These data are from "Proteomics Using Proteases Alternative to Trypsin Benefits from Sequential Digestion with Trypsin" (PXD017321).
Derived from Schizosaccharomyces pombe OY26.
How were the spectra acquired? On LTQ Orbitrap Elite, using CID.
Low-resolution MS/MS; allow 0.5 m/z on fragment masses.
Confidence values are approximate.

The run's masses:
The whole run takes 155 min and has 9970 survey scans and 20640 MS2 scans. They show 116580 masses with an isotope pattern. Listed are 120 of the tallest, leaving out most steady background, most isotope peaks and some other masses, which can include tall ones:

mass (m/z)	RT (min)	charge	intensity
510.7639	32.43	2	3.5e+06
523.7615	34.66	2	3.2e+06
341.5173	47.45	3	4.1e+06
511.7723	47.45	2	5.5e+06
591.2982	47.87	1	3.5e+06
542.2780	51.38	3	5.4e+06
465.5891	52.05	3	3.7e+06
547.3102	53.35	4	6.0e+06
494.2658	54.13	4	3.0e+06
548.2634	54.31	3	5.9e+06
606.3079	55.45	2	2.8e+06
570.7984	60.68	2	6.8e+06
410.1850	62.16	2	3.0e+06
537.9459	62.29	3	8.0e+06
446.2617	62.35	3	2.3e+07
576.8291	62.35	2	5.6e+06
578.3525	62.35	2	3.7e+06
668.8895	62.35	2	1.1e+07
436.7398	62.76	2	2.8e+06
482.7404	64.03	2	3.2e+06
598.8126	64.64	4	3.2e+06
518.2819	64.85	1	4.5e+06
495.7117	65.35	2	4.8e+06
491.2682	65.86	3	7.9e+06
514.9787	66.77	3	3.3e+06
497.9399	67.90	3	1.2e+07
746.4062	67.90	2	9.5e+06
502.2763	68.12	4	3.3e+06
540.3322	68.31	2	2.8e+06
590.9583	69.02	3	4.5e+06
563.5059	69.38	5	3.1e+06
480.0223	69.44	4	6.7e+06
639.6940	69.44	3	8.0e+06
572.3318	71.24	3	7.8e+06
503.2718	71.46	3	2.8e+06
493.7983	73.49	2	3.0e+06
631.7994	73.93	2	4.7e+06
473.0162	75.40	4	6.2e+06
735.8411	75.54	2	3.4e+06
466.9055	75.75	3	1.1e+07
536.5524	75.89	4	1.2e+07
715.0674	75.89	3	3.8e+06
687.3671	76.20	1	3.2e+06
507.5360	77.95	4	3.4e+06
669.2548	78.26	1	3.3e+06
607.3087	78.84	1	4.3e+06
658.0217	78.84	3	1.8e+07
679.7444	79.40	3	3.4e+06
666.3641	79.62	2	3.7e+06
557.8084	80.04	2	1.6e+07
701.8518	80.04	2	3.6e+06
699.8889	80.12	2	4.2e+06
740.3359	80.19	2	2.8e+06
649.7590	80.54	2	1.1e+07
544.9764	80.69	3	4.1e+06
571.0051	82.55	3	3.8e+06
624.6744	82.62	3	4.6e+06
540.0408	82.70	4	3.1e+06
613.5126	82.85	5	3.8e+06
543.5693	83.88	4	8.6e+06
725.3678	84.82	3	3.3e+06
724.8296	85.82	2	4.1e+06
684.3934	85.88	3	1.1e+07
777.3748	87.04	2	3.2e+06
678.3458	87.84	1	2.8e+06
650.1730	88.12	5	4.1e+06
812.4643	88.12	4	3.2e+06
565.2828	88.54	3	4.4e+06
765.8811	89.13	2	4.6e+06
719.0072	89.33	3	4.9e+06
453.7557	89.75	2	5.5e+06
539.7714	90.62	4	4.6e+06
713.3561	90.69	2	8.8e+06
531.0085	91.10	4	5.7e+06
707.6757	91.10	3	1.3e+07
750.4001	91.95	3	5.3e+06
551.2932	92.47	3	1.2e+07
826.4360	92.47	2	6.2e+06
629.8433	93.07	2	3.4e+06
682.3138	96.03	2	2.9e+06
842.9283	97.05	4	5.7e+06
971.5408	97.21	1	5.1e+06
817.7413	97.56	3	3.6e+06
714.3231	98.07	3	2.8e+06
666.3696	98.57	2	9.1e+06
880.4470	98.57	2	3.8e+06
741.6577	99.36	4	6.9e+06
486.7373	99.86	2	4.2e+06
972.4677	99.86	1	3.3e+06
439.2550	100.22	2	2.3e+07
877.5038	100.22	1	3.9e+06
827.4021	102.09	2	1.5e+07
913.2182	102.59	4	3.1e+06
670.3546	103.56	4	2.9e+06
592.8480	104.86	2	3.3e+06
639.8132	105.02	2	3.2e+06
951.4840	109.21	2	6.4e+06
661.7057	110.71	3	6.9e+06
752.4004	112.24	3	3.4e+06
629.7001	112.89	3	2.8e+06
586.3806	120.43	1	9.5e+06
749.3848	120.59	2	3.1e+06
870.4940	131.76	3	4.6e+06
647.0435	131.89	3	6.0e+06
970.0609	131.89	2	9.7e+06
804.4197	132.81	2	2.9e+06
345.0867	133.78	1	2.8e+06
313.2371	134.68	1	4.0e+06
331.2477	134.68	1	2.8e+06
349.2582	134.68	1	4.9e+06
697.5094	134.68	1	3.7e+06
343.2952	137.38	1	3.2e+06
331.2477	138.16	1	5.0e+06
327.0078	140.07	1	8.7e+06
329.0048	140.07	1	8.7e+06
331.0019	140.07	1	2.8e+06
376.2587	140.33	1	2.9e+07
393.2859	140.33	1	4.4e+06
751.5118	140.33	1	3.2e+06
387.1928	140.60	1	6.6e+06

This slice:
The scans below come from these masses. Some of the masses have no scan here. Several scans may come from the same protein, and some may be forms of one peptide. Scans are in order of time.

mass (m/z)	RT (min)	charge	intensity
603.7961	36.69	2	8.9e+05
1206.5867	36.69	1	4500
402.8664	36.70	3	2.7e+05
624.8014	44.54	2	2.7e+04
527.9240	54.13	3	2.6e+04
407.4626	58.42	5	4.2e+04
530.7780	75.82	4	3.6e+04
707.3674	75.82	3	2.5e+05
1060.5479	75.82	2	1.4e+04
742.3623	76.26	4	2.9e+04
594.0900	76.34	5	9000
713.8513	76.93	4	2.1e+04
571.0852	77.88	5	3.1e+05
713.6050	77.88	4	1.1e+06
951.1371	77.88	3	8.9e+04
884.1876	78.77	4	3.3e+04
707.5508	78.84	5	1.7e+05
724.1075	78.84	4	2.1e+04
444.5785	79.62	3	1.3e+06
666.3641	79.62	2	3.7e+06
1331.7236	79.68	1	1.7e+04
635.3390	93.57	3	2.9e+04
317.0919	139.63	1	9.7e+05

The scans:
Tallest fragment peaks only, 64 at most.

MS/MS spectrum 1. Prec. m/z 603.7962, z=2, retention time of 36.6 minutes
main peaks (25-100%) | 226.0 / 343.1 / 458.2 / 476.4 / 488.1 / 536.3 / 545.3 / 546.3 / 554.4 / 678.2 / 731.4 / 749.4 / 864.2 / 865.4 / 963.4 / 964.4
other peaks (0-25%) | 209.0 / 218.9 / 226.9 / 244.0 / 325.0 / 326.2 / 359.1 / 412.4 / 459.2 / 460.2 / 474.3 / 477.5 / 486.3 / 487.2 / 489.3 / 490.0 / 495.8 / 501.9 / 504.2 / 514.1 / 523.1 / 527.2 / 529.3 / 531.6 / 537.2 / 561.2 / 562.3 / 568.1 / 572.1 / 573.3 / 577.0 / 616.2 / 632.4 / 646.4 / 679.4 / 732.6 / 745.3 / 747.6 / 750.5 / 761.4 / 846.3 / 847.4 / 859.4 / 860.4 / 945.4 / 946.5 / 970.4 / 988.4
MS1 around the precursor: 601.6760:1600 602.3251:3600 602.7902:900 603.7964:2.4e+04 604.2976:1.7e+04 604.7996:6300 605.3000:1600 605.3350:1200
Annotation: {"y(2)": 218.9, "b(2)-H2O": 226.0, "b(2)": 244.0, "b(3)-H2O": 325.0, "b(3)": 343.1, "b(4)": 458.2, "y(4)": 476.4, "y(4) isotope": 477.5, "b(5)": 529.3, "b(10)++": 545.3, "b(6)": 616.2, "y(6)": 678.2, "y(6) isotope": 679.4, "b(7)": 731.4, "y(7)": 749.4, "y(7) isotope": 750.5, "b(8)": 859.4, "b(8) isotope": 860.4, "y(8)": 864.2, "y(8) isotope": 865.4, "y(9)-H2O": 945.4, "y(9)-H2O isotope": 946.5, "y(9)": 963.4, "y(9) isotope": 964.4, "b(9)-H2O": 970.4, "b(9)": 988.4}
Assignment: DKVDASDKETV
Conf.: almost certain
Protein: Probable heat shock protein ssa2 (ssa2, O59855)

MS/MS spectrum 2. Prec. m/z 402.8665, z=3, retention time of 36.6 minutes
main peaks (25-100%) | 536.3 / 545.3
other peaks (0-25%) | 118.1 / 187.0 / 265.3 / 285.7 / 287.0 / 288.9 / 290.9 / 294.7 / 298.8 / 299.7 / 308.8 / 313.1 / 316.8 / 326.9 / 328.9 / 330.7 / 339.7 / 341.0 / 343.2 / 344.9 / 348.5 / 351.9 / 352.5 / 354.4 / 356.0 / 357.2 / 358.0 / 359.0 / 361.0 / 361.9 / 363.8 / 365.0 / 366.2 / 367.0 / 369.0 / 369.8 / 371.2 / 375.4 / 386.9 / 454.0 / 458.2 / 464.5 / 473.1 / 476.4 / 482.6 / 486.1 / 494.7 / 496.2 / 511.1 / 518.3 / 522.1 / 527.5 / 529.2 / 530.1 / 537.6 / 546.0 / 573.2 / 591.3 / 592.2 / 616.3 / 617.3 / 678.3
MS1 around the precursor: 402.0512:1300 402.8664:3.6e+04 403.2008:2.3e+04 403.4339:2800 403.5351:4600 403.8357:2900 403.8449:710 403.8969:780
Same neutral mass as scan 1, at another charge and at about the same time. Recurring here: that scan's b(3), b(4), b(5), b(6), b(10)++ and y(6).
Annotation: {"y(1)": 118.1, "b(6)++": 308.8, "y(6)++": 339.7, "b(3)": 343.2, "b(7)-H2O++": 357.2, "y(7)++": 375.4, "b(4)": 458.2, "b(5)": 529.2, "b(5) isotope": 530.1, "b(10)-H2O++": 536.3, "b(10)++": 545.3, "y(5)": 591.3, "y(5) isotope": 592.2, "b(6)": 616.3, "y(6)": 678.3}
Assignment: DKVDASDKETV
Conf.: almost certain
Protein: Probable heat shock protein ssa2 (ssa2, O59855)

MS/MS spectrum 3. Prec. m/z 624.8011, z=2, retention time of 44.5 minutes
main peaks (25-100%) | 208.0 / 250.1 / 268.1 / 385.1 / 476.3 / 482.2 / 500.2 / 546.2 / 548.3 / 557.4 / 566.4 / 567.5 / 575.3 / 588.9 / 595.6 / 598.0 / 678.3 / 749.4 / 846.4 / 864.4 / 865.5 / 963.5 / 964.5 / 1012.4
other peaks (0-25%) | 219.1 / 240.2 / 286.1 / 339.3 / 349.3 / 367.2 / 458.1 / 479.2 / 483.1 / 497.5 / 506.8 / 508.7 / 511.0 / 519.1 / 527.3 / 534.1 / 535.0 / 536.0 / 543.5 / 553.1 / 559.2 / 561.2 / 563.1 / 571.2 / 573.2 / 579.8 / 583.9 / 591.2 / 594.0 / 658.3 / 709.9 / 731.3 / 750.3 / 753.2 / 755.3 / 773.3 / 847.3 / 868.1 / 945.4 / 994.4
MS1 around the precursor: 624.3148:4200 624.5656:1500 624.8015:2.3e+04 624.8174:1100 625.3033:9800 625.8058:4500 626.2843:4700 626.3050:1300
Against scan 1, this peptide measures about 42.01 Da heavier. The peaks in common include scan 1's y(2), y(4), y(6), y(7), y(8) and y(9). Shifted by that mass: scan 1's b(2) to 286.1, b(3) to 385.1, b(4) to 500.2, b(5) to 571.2, b(6) to 658.3.
Annotation: {"y(2)": 219.1, "b(2)-H2O": 268.1, "b(2)": 286.1, "b(3)-H2O": 367.2, "b(3)": 385.1, "y(4)": 476.3, "b(4)-H2O": 482.2, "b(4)": 500.2, "y(10)++": 546.2, "b(10)++": 566.4, "b(5)": 571.2, "y(5)": 591.2, "b(6)": 658.3, "y(6)": 678.3, "y(7)": 749.4, "y(7) isotope": 750.3, "b(7)-H2O": 755.3, "b(7)": 773.3, "y(8)": 864.4, "y(8) isotope": 865.5, "y(9)-H2O": 945.4, "y(9)": 963.5, "y(9) isotope": 964.5, "b(9)-H2O": 1012.4}
Assignment: (ac)-DKVDASDKETV
Conf.: highly likely
Protein: Probable heat shock protein ssa2 (ssa2, O59855)

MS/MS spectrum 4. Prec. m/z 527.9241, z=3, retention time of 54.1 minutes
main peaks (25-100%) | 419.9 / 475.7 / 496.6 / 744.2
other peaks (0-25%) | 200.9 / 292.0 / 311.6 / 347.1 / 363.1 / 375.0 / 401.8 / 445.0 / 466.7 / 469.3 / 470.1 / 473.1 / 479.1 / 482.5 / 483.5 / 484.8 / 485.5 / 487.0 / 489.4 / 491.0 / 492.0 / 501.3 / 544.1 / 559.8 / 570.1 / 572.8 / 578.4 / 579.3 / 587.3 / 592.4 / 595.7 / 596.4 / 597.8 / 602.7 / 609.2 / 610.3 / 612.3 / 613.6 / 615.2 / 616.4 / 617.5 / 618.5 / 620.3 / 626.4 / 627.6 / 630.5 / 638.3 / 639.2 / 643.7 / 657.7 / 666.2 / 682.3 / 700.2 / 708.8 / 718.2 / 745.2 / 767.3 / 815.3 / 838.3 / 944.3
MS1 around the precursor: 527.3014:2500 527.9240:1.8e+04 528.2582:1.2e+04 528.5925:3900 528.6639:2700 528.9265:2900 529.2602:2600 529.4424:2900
Annotation: {"y(2)-H2O": 200.9, "y(3)": 347.1, "y(7)++": 419.9, "b(3)": 445.0, "y(12)+++": 475.7, "b(4)": 544.1, "a(5)": 587.3, "b(10)-H2O++": 609.2, "b(5)": 615.2, "b(5) isotope": 616.4, "y(5)-H2O": 620.3, "y(5)": 638.3, "y(5) isotope": 639.2, "b(11)++": 682.3, "b(12)-H2O++": 708.8, "b(6)": 744.2, "b(6) isotope": 745.2, "y(6)": 767.3, "b(7)": 815.3, "y(7)": 838.3, "b(8)": 944.3}
Assignment: (ac)-DRMVAEAEKYKAE
Conf.: more likely than not
Protein: Probable heat shock protein ssa2 (ssa2, O59855), if the peptide is right

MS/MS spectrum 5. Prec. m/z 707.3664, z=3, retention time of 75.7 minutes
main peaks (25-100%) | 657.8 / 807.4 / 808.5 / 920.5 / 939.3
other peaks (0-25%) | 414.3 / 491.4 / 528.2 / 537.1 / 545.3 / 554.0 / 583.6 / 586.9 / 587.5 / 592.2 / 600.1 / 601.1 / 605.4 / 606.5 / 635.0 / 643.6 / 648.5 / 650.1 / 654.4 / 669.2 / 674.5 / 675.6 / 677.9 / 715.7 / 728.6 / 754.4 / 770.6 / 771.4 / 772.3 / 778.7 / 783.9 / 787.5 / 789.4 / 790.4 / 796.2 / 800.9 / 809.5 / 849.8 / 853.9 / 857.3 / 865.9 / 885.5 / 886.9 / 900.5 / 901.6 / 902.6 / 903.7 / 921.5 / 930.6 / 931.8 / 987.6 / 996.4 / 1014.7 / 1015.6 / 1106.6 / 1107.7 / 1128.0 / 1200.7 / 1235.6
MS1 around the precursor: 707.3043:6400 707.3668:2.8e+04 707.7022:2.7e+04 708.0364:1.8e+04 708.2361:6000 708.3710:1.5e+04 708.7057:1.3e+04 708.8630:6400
Annotation: {"b(4)": 414.3, "y(5)": 491.4, "b(10)++": 601.1, "y(6)": 605.4, "y(6) isotope": 606.5, "b(6)-NH3": 654.4, "b(11)++": 657.8, "b(7)-H2O": 754.4, "y(8)-H2O": 789.4, "y(8)": 807.4, "y(8) isotope": 808.5, "y(15)++": 853.9, "b(15)++": 865.9, "b(8)": 885.5, "y(16)++": 903.7, "y(9)": 920.5, "y(9) isotope": 921.5, "y(17)++": 939.3, "b(18)++": 987.6, "b(9)": 1014.7, "b(9) isotope": 1015.6, "y(10)": 1106.6, "y(10) isotope": 1107.7, "b(10)": 1200.7, "y(11)": 1235.6}
Assignment: DKAVKETIEWLDSNTTAAK
Conf.: almost certain
Protein: Probable heat shock protein ssa2 (ssa2, O59855)

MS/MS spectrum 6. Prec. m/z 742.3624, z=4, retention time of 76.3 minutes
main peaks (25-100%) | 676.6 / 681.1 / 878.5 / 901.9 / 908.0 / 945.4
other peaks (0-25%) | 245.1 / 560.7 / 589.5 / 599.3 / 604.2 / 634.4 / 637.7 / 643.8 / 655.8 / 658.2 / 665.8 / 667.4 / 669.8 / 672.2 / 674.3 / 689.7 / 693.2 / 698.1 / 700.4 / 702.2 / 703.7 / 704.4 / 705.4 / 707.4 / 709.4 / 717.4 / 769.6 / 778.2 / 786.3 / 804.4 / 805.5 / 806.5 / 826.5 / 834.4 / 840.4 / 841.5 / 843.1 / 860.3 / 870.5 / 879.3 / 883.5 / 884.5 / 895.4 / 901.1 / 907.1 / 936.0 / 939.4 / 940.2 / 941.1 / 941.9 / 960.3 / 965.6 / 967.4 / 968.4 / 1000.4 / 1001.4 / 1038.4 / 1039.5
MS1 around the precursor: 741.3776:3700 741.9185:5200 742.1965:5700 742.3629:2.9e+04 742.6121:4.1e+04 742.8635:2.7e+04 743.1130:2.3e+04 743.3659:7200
Annotation: {"b(2)": 245.1, "y(5)": 604.2, "b(18)+++": 667.4, "y(12)++": 709.4, "y(6)": 717.4, "y(7)": 804.4, "y(7) isotope": 805.5, "y(14)++": 834.4, "b(23)+++ or y(23)-H2O+++": 878.5, "y(23)+++": 884.5, "b(25)+++": 945.4, "y(8)": 967.4, "b(18)++": 1000.4, "y(9)": 1038.4}
Assignment: DEAESGRIQAKNHLESYAYSLRNSLD
Conf.: almost certain
Protein: Probable heat shock protein ssa2 (ssa2, O59855)

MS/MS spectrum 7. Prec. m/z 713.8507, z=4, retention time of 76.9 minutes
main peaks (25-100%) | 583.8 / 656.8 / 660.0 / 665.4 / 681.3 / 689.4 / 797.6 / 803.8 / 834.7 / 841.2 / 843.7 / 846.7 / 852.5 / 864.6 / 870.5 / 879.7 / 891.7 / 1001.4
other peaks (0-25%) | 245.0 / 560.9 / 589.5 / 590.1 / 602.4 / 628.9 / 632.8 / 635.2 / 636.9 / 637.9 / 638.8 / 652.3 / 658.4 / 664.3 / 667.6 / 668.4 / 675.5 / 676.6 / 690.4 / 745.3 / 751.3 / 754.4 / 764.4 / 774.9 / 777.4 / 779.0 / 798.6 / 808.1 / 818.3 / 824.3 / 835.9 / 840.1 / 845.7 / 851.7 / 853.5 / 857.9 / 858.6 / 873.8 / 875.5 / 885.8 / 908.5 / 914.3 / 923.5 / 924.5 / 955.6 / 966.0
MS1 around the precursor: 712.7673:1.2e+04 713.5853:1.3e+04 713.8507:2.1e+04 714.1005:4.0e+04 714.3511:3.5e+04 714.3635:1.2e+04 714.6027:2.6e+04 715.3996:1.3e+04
Annotation: {"b(2)": 245.0, "y(5)": 602.4, "y(6)": 689.4, "y(6) isotope": 690.4, "b(7)": 745.3, "y(21)+++": 803.8, "y(7)": 852.5, "y(7) isotope": 853.5, "b(8)": 858.6, "y(23)+++": 870.5, "y(8)": 923.5, "y(8) isotope": 924.5, "b(18)++": 1001.4}
Assignment: DEAESGRIQAKN(deam)HLESYAYSLRNSL
Conf.: less likely
Other contenders: DEAESGRIQ(deam)AKNHLESYAYSLRNSL (less likely); DEAESGRIQAKNHLESYAYSLRN(deam)SL (less likely)
The fragments leave the site open.
Protein: Probable heat shock protein ssa2 (ssa2, O59855), if the peptide is right

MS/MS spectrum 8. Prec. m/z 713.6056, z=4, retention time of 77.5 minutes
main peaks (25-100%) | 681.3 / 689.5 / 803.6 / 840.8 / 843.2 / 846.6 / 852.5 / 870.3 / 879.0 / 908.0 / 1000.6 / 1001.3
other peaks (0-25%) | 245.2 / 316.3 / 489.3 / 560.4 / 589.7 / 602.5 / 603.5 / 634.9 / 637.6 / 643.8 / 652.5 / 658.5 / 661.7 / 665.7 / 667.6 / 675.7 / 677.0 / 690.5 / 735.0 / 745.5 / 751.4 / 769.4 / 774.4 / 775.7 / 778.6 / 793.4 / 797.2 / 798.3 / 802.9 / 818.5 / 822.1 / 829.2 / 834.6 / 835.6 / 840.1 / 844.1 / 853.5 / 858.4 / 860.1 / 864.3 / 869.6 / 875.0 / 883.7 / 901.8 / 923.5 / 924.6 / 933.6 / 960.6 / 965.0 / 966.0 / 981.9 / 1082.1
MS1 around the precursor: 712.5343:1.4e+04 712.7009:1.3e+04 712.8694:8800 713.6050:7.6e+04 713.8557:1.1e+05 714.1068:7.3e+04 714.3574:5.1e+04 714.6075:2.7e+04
Relative to scan 6, this peptide measures about 115.03 Da lighter. The peaks in common include that scan's b(2), b(18)++ and b(18)+++. Moved by the same mass: scan 6's y(5) to 489.3 (y(4) here), y(6) to 602.5 (y(5) here), y(7) to 689.5 (y(6) here), y(8) to 852.5 (y(7) here), y(9) to 923.5 (y(8) here).
Annotation: {"b(2)": 245.2, "y(4)": 489.3, "b(15)+++": 560.4, "y(5)": 602.5, "y(5) isotope": 603.5, "b(17)+++": 643.8, "b(18)+++": 667.6, "y(6)": 689.5, "y(6) isotope": 690.5, "b(7)": 745.5, "b(14)++": 775.7, "b(15)++": 840.1, "b(22)+++": 840.8, "y(22)+++": 846.6, "y(7)": 852.5, "y(7) isotope": 853.5, "b(8)": 858.4, "b(16)++": 883.7, "y(8)": 923.5, "y(8) isotope": 924.6, "y(16)++": 933.6, "b(17)++": 965.0, "b(18)++": 1000.6, "b(19)++": 1082.1}
Assignment: DEAESGRIQAKNHLESYAYSLRNSL
Conf.: almost certain
Protein: Probable heat shock protein ssa2 (ssa2, O59855)

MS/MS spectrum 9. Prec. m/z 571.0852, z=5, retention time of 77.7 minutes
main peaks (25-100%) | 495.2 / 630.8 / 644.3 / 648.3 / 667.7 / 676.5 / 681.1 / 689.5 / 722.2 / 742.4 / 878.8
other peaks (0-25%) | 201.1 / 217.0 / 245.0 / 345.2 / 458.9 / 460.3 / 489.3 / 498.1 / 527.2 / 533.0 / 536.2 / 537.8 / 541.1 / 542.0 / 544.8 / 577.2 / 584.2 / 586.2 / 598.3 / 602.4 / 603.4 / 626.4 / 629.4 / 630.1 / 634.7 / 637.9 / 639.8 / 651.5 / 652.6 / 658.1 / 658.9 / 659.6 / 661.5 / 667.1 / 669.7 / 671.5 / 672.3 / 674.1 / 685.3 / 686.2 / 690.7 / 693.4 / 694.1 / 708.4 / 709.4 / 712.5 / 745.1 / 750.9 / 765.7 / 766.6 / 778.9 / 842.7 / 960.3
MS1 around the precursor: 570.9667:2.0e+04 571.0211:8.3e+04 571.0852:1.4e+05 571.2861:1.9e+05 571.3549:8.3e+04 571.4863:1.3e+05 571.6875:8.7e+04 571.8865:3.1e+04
Same neutral mass as scan 8, in a different charge state and at about the same time. Recurring here: that scan's b(2), b(18)+++, y(4), y(5) and y(6).
Annotation: {"y(2)-H2O": 201.1, "a(2)": 217.0, "b(2)": 245.0, "y(4)": 489.3, "y(5)": 602.4, "y(5) isotope": 603.4, "b(18)+++": 667.7, "y(6)-H2O": 671.5, "y(6)-NH3": 672.3, "y(6)": 689.5, "y(6) isotope": 690.7, "y(12)++": 708.4, "b(20)+++": 750.9, "b(23)+++": 878.8}
Assignment: DEAESGRIQAKNHLESYAYSLRNSL
Conf.: highly likely
Protein: Probable heat shock protein ssa2 (ssa2, O59855)

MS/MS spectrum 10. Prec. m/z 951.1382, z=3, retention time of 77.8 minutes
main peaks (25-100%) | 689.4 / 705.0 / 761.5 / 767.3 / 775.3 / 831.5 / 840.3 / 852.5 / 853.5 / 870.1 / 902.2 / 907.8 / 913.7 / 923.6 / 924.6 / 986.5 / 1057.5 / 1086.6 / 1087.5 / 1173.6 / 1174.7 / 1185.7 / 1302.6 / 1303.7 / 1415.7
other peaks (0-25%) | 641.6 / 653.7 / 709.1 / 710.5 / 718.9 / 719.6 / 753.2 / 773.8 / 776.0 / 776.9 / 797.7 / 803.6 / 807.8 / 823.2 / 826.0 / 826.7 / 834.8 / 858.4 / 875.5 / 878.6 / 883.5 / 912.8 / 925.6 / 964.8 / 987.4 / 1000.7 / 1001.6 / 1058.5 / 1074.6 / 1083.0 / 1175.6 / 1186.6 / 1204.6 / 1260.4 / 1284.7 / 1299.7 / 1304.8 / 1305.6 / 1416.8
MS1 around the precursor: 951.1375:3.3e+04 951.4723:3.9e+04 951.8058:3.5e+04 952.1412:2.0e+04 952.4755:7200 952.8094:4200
Same neutral mass as scan 8, in a different charge state and at about the same time. Shared peaks include that scan's b(8), b(14)++, b(16)++, b(18)++, y(6), y(7) and y(8).
Annotation: {"y(6)": 689.4, "b(13)++": 718.9, "b(14)++": 775.3, "y(13)++": 776.9, "y(7)": 852.5, "y(7) isotope": 853.5, "b(8)": 858.4, "y(23)+++": 870.1, "b(16)++": 883.5, "b(24)+++": 907.8, "y(8)": 923.6, "y(8) isotope": 924.6, "b(9)": 986.5, "b(9) isotope": 987.4, "b(18)++": 1000.7, "b(10)": 1057.5, "b(10) isotope": 1058.5, "y(9)": 1086.6, "y(9) isotope": 1087.5, "y(10)": 1173.6, "y(10) isotope": 1174.7, "b(11)": 1185.7, "b(11) isotope": 1186.6, "y(11)-H2O": 1284.7, "b(12)": 1299.7, "y(11)": 1302.6, "y(11) isotope": 1303.7, "y(12)": 1415.7, "y(12) isotope": 1416.8}
Assignment: DEAESGRIQAKNHLESYAYSLRNSL
Conf.: almost certain
Protein: Probable heat shock protein ssa2 (ssa2, O59855)

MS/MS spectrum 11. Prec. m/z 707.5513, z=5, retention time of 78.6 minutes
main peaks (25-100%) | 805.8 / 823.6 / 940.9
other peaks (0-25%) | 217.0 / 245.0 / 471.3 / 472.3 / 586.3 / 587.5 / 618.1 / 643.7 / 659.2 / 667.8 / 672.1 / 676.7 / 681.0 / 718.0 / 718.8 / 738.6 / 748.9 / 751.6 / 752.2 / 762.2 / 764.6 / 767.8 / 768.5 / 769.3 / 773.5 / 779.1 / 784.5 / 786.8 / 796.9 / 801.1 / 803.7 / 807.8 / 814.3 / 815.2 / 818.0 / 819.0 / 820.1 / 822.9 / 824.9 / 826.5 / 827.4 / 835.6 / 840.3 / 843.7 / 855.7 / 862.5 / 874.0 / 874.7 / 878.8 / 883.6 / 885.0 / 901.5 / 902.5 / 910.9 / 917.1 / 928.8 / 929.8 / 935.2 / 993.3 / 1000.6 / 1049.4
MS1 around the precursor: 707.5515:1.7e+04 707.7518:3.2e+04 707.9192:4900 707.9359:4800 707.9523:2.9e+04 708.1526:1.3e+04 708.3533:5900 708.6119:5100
Annotation: {"a(2)": 217.0, "b(2)": 245.0, "y(4)": 471.3, "y(4) isotope": 472.3, "y(7)": 814.3, "y(15)++": 885.0, "y(8)": 901.5}
Assignment: DEAESGRIQAKNHLESYAYSLRNSLDDPNLK
Conf.: highly likely
Protein: Probable heat shock protein ssa2 (ssa2, O59855)

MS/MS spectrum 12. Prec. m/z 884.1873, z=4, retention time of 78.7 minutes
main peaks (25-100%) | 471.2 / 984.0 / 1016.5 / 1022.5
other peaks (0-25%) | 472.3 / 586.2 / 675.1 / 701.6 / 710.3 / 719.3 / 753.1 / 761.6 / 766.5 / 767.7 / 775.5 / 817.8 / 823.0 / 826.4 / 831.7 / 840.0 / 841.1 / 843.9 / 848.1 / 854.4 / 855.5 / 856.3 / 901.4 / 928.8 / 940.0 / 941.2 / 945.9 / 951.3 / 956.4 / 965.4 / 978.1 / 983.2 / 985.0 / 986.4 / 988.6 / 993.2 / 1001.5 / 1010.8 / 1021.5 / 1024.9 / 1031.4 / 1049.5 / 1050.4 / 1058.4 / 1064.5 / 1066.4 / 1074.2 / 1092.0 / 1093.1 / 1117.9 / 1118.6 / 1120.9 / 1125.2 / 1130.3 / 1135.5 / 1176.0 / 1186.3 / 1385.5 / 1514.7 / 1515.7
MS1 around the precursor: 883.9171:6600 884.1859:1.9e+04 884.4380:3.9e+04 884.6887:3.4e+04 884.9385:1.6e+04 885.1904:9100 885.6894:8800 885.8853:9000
Annotation: {"y(4)": 471.2, "y(4) isotope": 472.3, "b(15)++": 840.0, "y(8)": 901.4, "b(9)": 986.4, "y(17)++": 993.2}
Assignment: DEAESGRIQAKNHLESYAYSLRNSLDDPNLK
Conf.: almost certain
Protein: Probable heat shock protein ssa2 (ssa2, O59855)

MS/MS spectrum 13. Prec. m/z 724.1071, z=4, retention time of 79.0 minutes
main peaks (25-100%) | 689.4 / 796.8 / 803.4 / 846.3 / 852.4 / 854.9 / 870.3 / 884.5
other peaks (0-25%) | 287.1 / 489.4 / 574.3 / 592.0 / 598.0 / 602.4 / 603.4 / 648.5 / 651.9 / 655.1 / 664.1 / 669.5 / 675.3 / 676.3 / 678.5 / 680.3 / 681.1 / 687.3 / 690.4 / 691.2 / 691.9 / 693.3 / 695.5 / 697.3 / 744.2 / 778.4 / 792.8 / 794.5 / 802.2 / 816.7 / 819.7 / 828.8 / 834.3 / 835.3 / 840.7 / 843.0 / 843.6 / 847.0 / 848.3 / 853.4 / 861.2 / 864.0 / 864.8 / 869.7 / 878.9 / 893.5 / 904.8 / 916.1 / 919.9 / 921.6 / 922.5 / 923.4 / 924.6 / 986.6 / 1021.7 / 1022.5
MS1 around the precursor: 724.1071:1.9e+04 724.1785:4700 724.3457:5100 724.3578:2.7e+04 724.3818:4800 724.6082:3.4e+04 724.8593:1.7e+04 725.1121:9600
Annotation: {"b(2)": 287.1, "y(4)": 489.4, "y(5)": 602.4, "y(6)": 689.4, "y(6) isotope": 690.4, "b(14)++": 796.8, "y(21)+++": 803.4, "y(22)+++": 846.3, "y(7)": 852.4, "y(7) isotope": 853.4, "b(15)++": 861.2, "b(16)++": 904.8, "y(8)": 923.4, "b(18)++": 1021.7}
Assignment: (ac)-DEAESGRIQAKNHLESYAYSLRNSL
Conf.: less likely
Protein: Probable heat shock protein ssa2 (ssa2, O59855), if the peptide is right

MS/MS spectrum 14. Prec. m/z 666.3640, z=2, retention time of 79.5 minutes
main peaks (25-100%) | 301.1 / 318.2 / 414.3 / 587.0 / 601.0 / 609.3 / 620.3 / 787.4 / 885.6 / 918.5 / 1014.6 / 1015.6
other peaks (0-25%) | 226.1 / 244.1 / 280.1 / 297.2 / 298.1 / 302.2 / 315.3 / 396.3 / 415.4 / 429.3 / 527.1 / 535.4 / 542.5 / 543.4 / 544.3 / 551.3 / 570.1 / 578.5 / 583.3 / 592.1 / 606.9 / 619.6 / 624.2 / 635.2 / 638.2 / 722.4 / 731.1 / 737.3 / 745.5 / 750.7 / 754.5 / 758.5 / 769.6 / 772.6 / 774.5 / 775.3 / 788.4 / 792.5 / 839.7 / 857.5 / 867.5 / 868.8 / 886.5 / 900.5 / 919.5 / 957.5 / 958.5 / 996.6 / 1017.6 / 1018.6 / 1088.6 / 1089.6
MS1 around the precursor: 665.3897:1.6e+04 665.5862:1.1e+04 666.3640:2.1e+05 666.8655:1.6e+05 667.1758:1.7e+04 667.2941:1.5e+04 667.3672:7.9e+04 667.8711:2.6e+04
Against scan 5, this peptide measures about 788.36 Da lighter. Recurring here: that scan's b(4), b(8), b(9) and b(10)++. Shifted by that mass: scan 5's y(10) to 318.2 (y(2) here).
Annotation: {"b(2)-H2O": 226.1, "b(2)": 244.1, "b(3)-H2O": 297.2, "b(3)-NH3": 298.1, "b(3)": 315.3, "y(2)": 318.2, "b(4)-H2O": 396.3, "b(4)": 414.3, "b(4) isotope": 415.4, "y(3)-H2O": 429.3, "b(5)": 542.5, "y(4)-NH3": 543.4, "b(10)++": 601.0, "y(10)++": 609.3, "b(7)-H2O": 754.5, "a(8)": 857.5, "b(8)-H2O": 867.5, "b(8)": 885.6, "b(8) isotope": 886.5, "y(7)-H2O": 900.5, "y(7)": 918.5, "y(7) isotope": 919.5, "b(9)-H2O": 996.6, "b(9)": 1014.6, "b(9) isotope": 1015.6, "y(8)": 1017.6, "y(8) isotope": 1018.6, "y(9)": 1088.6, "y(9) isotope": 1089.6}
Assignment: DKAVKETIEWL
Conf.: almost certain
Protein: Probable heat shock protein ssa2 (ssa2, O59855) (or a close relative)

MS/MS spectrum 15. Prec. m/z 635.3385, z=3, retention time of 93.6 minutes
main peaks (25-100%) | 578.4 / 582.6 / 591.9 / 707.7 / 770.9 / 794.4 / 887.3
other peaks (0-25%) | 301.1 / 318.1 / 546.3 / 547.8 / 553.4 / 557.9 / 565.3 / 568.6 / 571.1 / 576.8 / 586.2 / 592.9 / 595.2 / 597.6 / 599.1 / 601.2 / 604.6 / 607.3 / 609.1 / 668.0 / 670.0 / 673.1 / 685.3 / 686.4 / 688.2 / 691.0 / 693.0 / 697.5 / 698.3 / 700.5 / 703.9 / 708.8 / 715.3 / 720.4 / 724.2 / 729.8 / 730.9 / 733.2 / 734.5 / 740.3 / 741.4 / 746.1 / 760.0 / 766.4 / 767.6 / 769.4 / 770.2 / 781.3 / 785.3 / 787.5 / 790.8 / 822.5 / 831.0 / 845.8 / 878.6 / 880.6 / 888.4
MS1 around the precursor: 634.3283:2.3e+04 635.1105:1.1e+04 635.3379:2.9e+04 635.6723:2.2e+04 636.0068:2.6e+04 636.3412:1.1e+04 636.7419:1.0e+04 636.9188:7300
Annotation: {"y(2)": 318.1, "b(10)++": 557.9, "b(15)+++": 591.9, "y(10)++": 609.1, "b(12)++": 673.1, "b(6)": 688.2, "y(13)++": 766.4, "b(14)++": 794.4, "y(14)++": 831.0, "b(15)++ or b(8)": 887.3}
Assignment: DKETVDKAVKETIEWL
Conf.: almost certain
Protein: Probable heat shock protein ssa2 (ssa2, O59855)

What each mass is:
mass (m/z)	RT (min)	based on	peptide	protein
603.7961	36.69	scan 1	DKVDASDKETV	ssa2
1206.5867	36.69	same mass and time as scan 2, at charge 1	DKVDASDKETV	ssa2
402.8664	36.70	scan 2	DKVDASDKETV	ssa2
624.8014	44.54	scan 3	(ac)-DKVDASDKETV	ssa2
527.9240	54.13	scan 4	(ac)-DRMVAEAEKYKAE (uncertain)	ssa2, if the peptide is right
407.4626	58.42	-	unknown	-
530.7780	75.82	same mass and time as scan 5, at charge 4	DKAVKETIEWLDSNTTAAK	ssa2
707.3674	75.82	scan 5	DKAVKETIEWLDSNTTAAK	ssa2
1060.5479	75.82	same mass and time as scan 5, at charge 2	DKAVKETIEWLDSNTTAAK	ssa2
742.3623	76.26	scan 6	DEAESGRIQAKNHLESYAYSLRNSLD	ssa2
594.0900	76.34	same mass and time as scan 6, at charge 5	DEAESGRIQAKNHLESYAYSLRNSLD	ssa2
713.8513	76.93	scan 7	DEAESGRIQAKN(deam)HLESYAYSLRNSL (only a guess)	ssa2, if the peptide is right
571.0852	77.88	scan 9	DEAESGRIQAKNHLESYAYSLRNSL	ssa2
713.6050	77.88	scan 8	DEAESGRIQAKNHLESYAYSLRNSL	ssa2
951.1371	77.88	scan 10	DEAESGRIQAKNHLESYAYSLRNSL	ssa2
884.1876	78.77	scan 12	DEAESGRIQAKNHLESYAYSLRNSLDDPNLK	ssa2
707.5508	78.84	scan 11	DEAESGRIQAKNHLESYAYSLRNSLDDPNLK	ssa2
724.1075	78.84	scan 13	(ac)-DEAESGRIQAKNHLESYAYSLRNSL (only a guess)	ssa2, if the peptide is right
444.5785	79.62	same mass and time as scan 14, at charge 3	DKAVKETIEWL	ssa2 (or a close relative)
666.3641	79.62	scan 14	DKAVKETIEWL	ssa2 (or a close relative)
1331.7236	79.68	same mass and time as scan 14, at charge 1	DKAVKETIEWL	ssa2 (or a close relative)
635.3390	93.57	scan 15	DKETVDKAVKETIEWL	ssa2
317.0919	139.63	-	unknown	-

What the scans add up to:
- Scans 1, 2, 3, 5, 6, 8, 9, 10, 11, 12, 14 and 15: 7 peptides of Probable heat shock protein ssa2 (ssa2, O59855). These scans cover residues 527-587 of its 647 residues. 1 of the peptides could also come from a close relative. Scans 4, 7 and 13 may belong here too.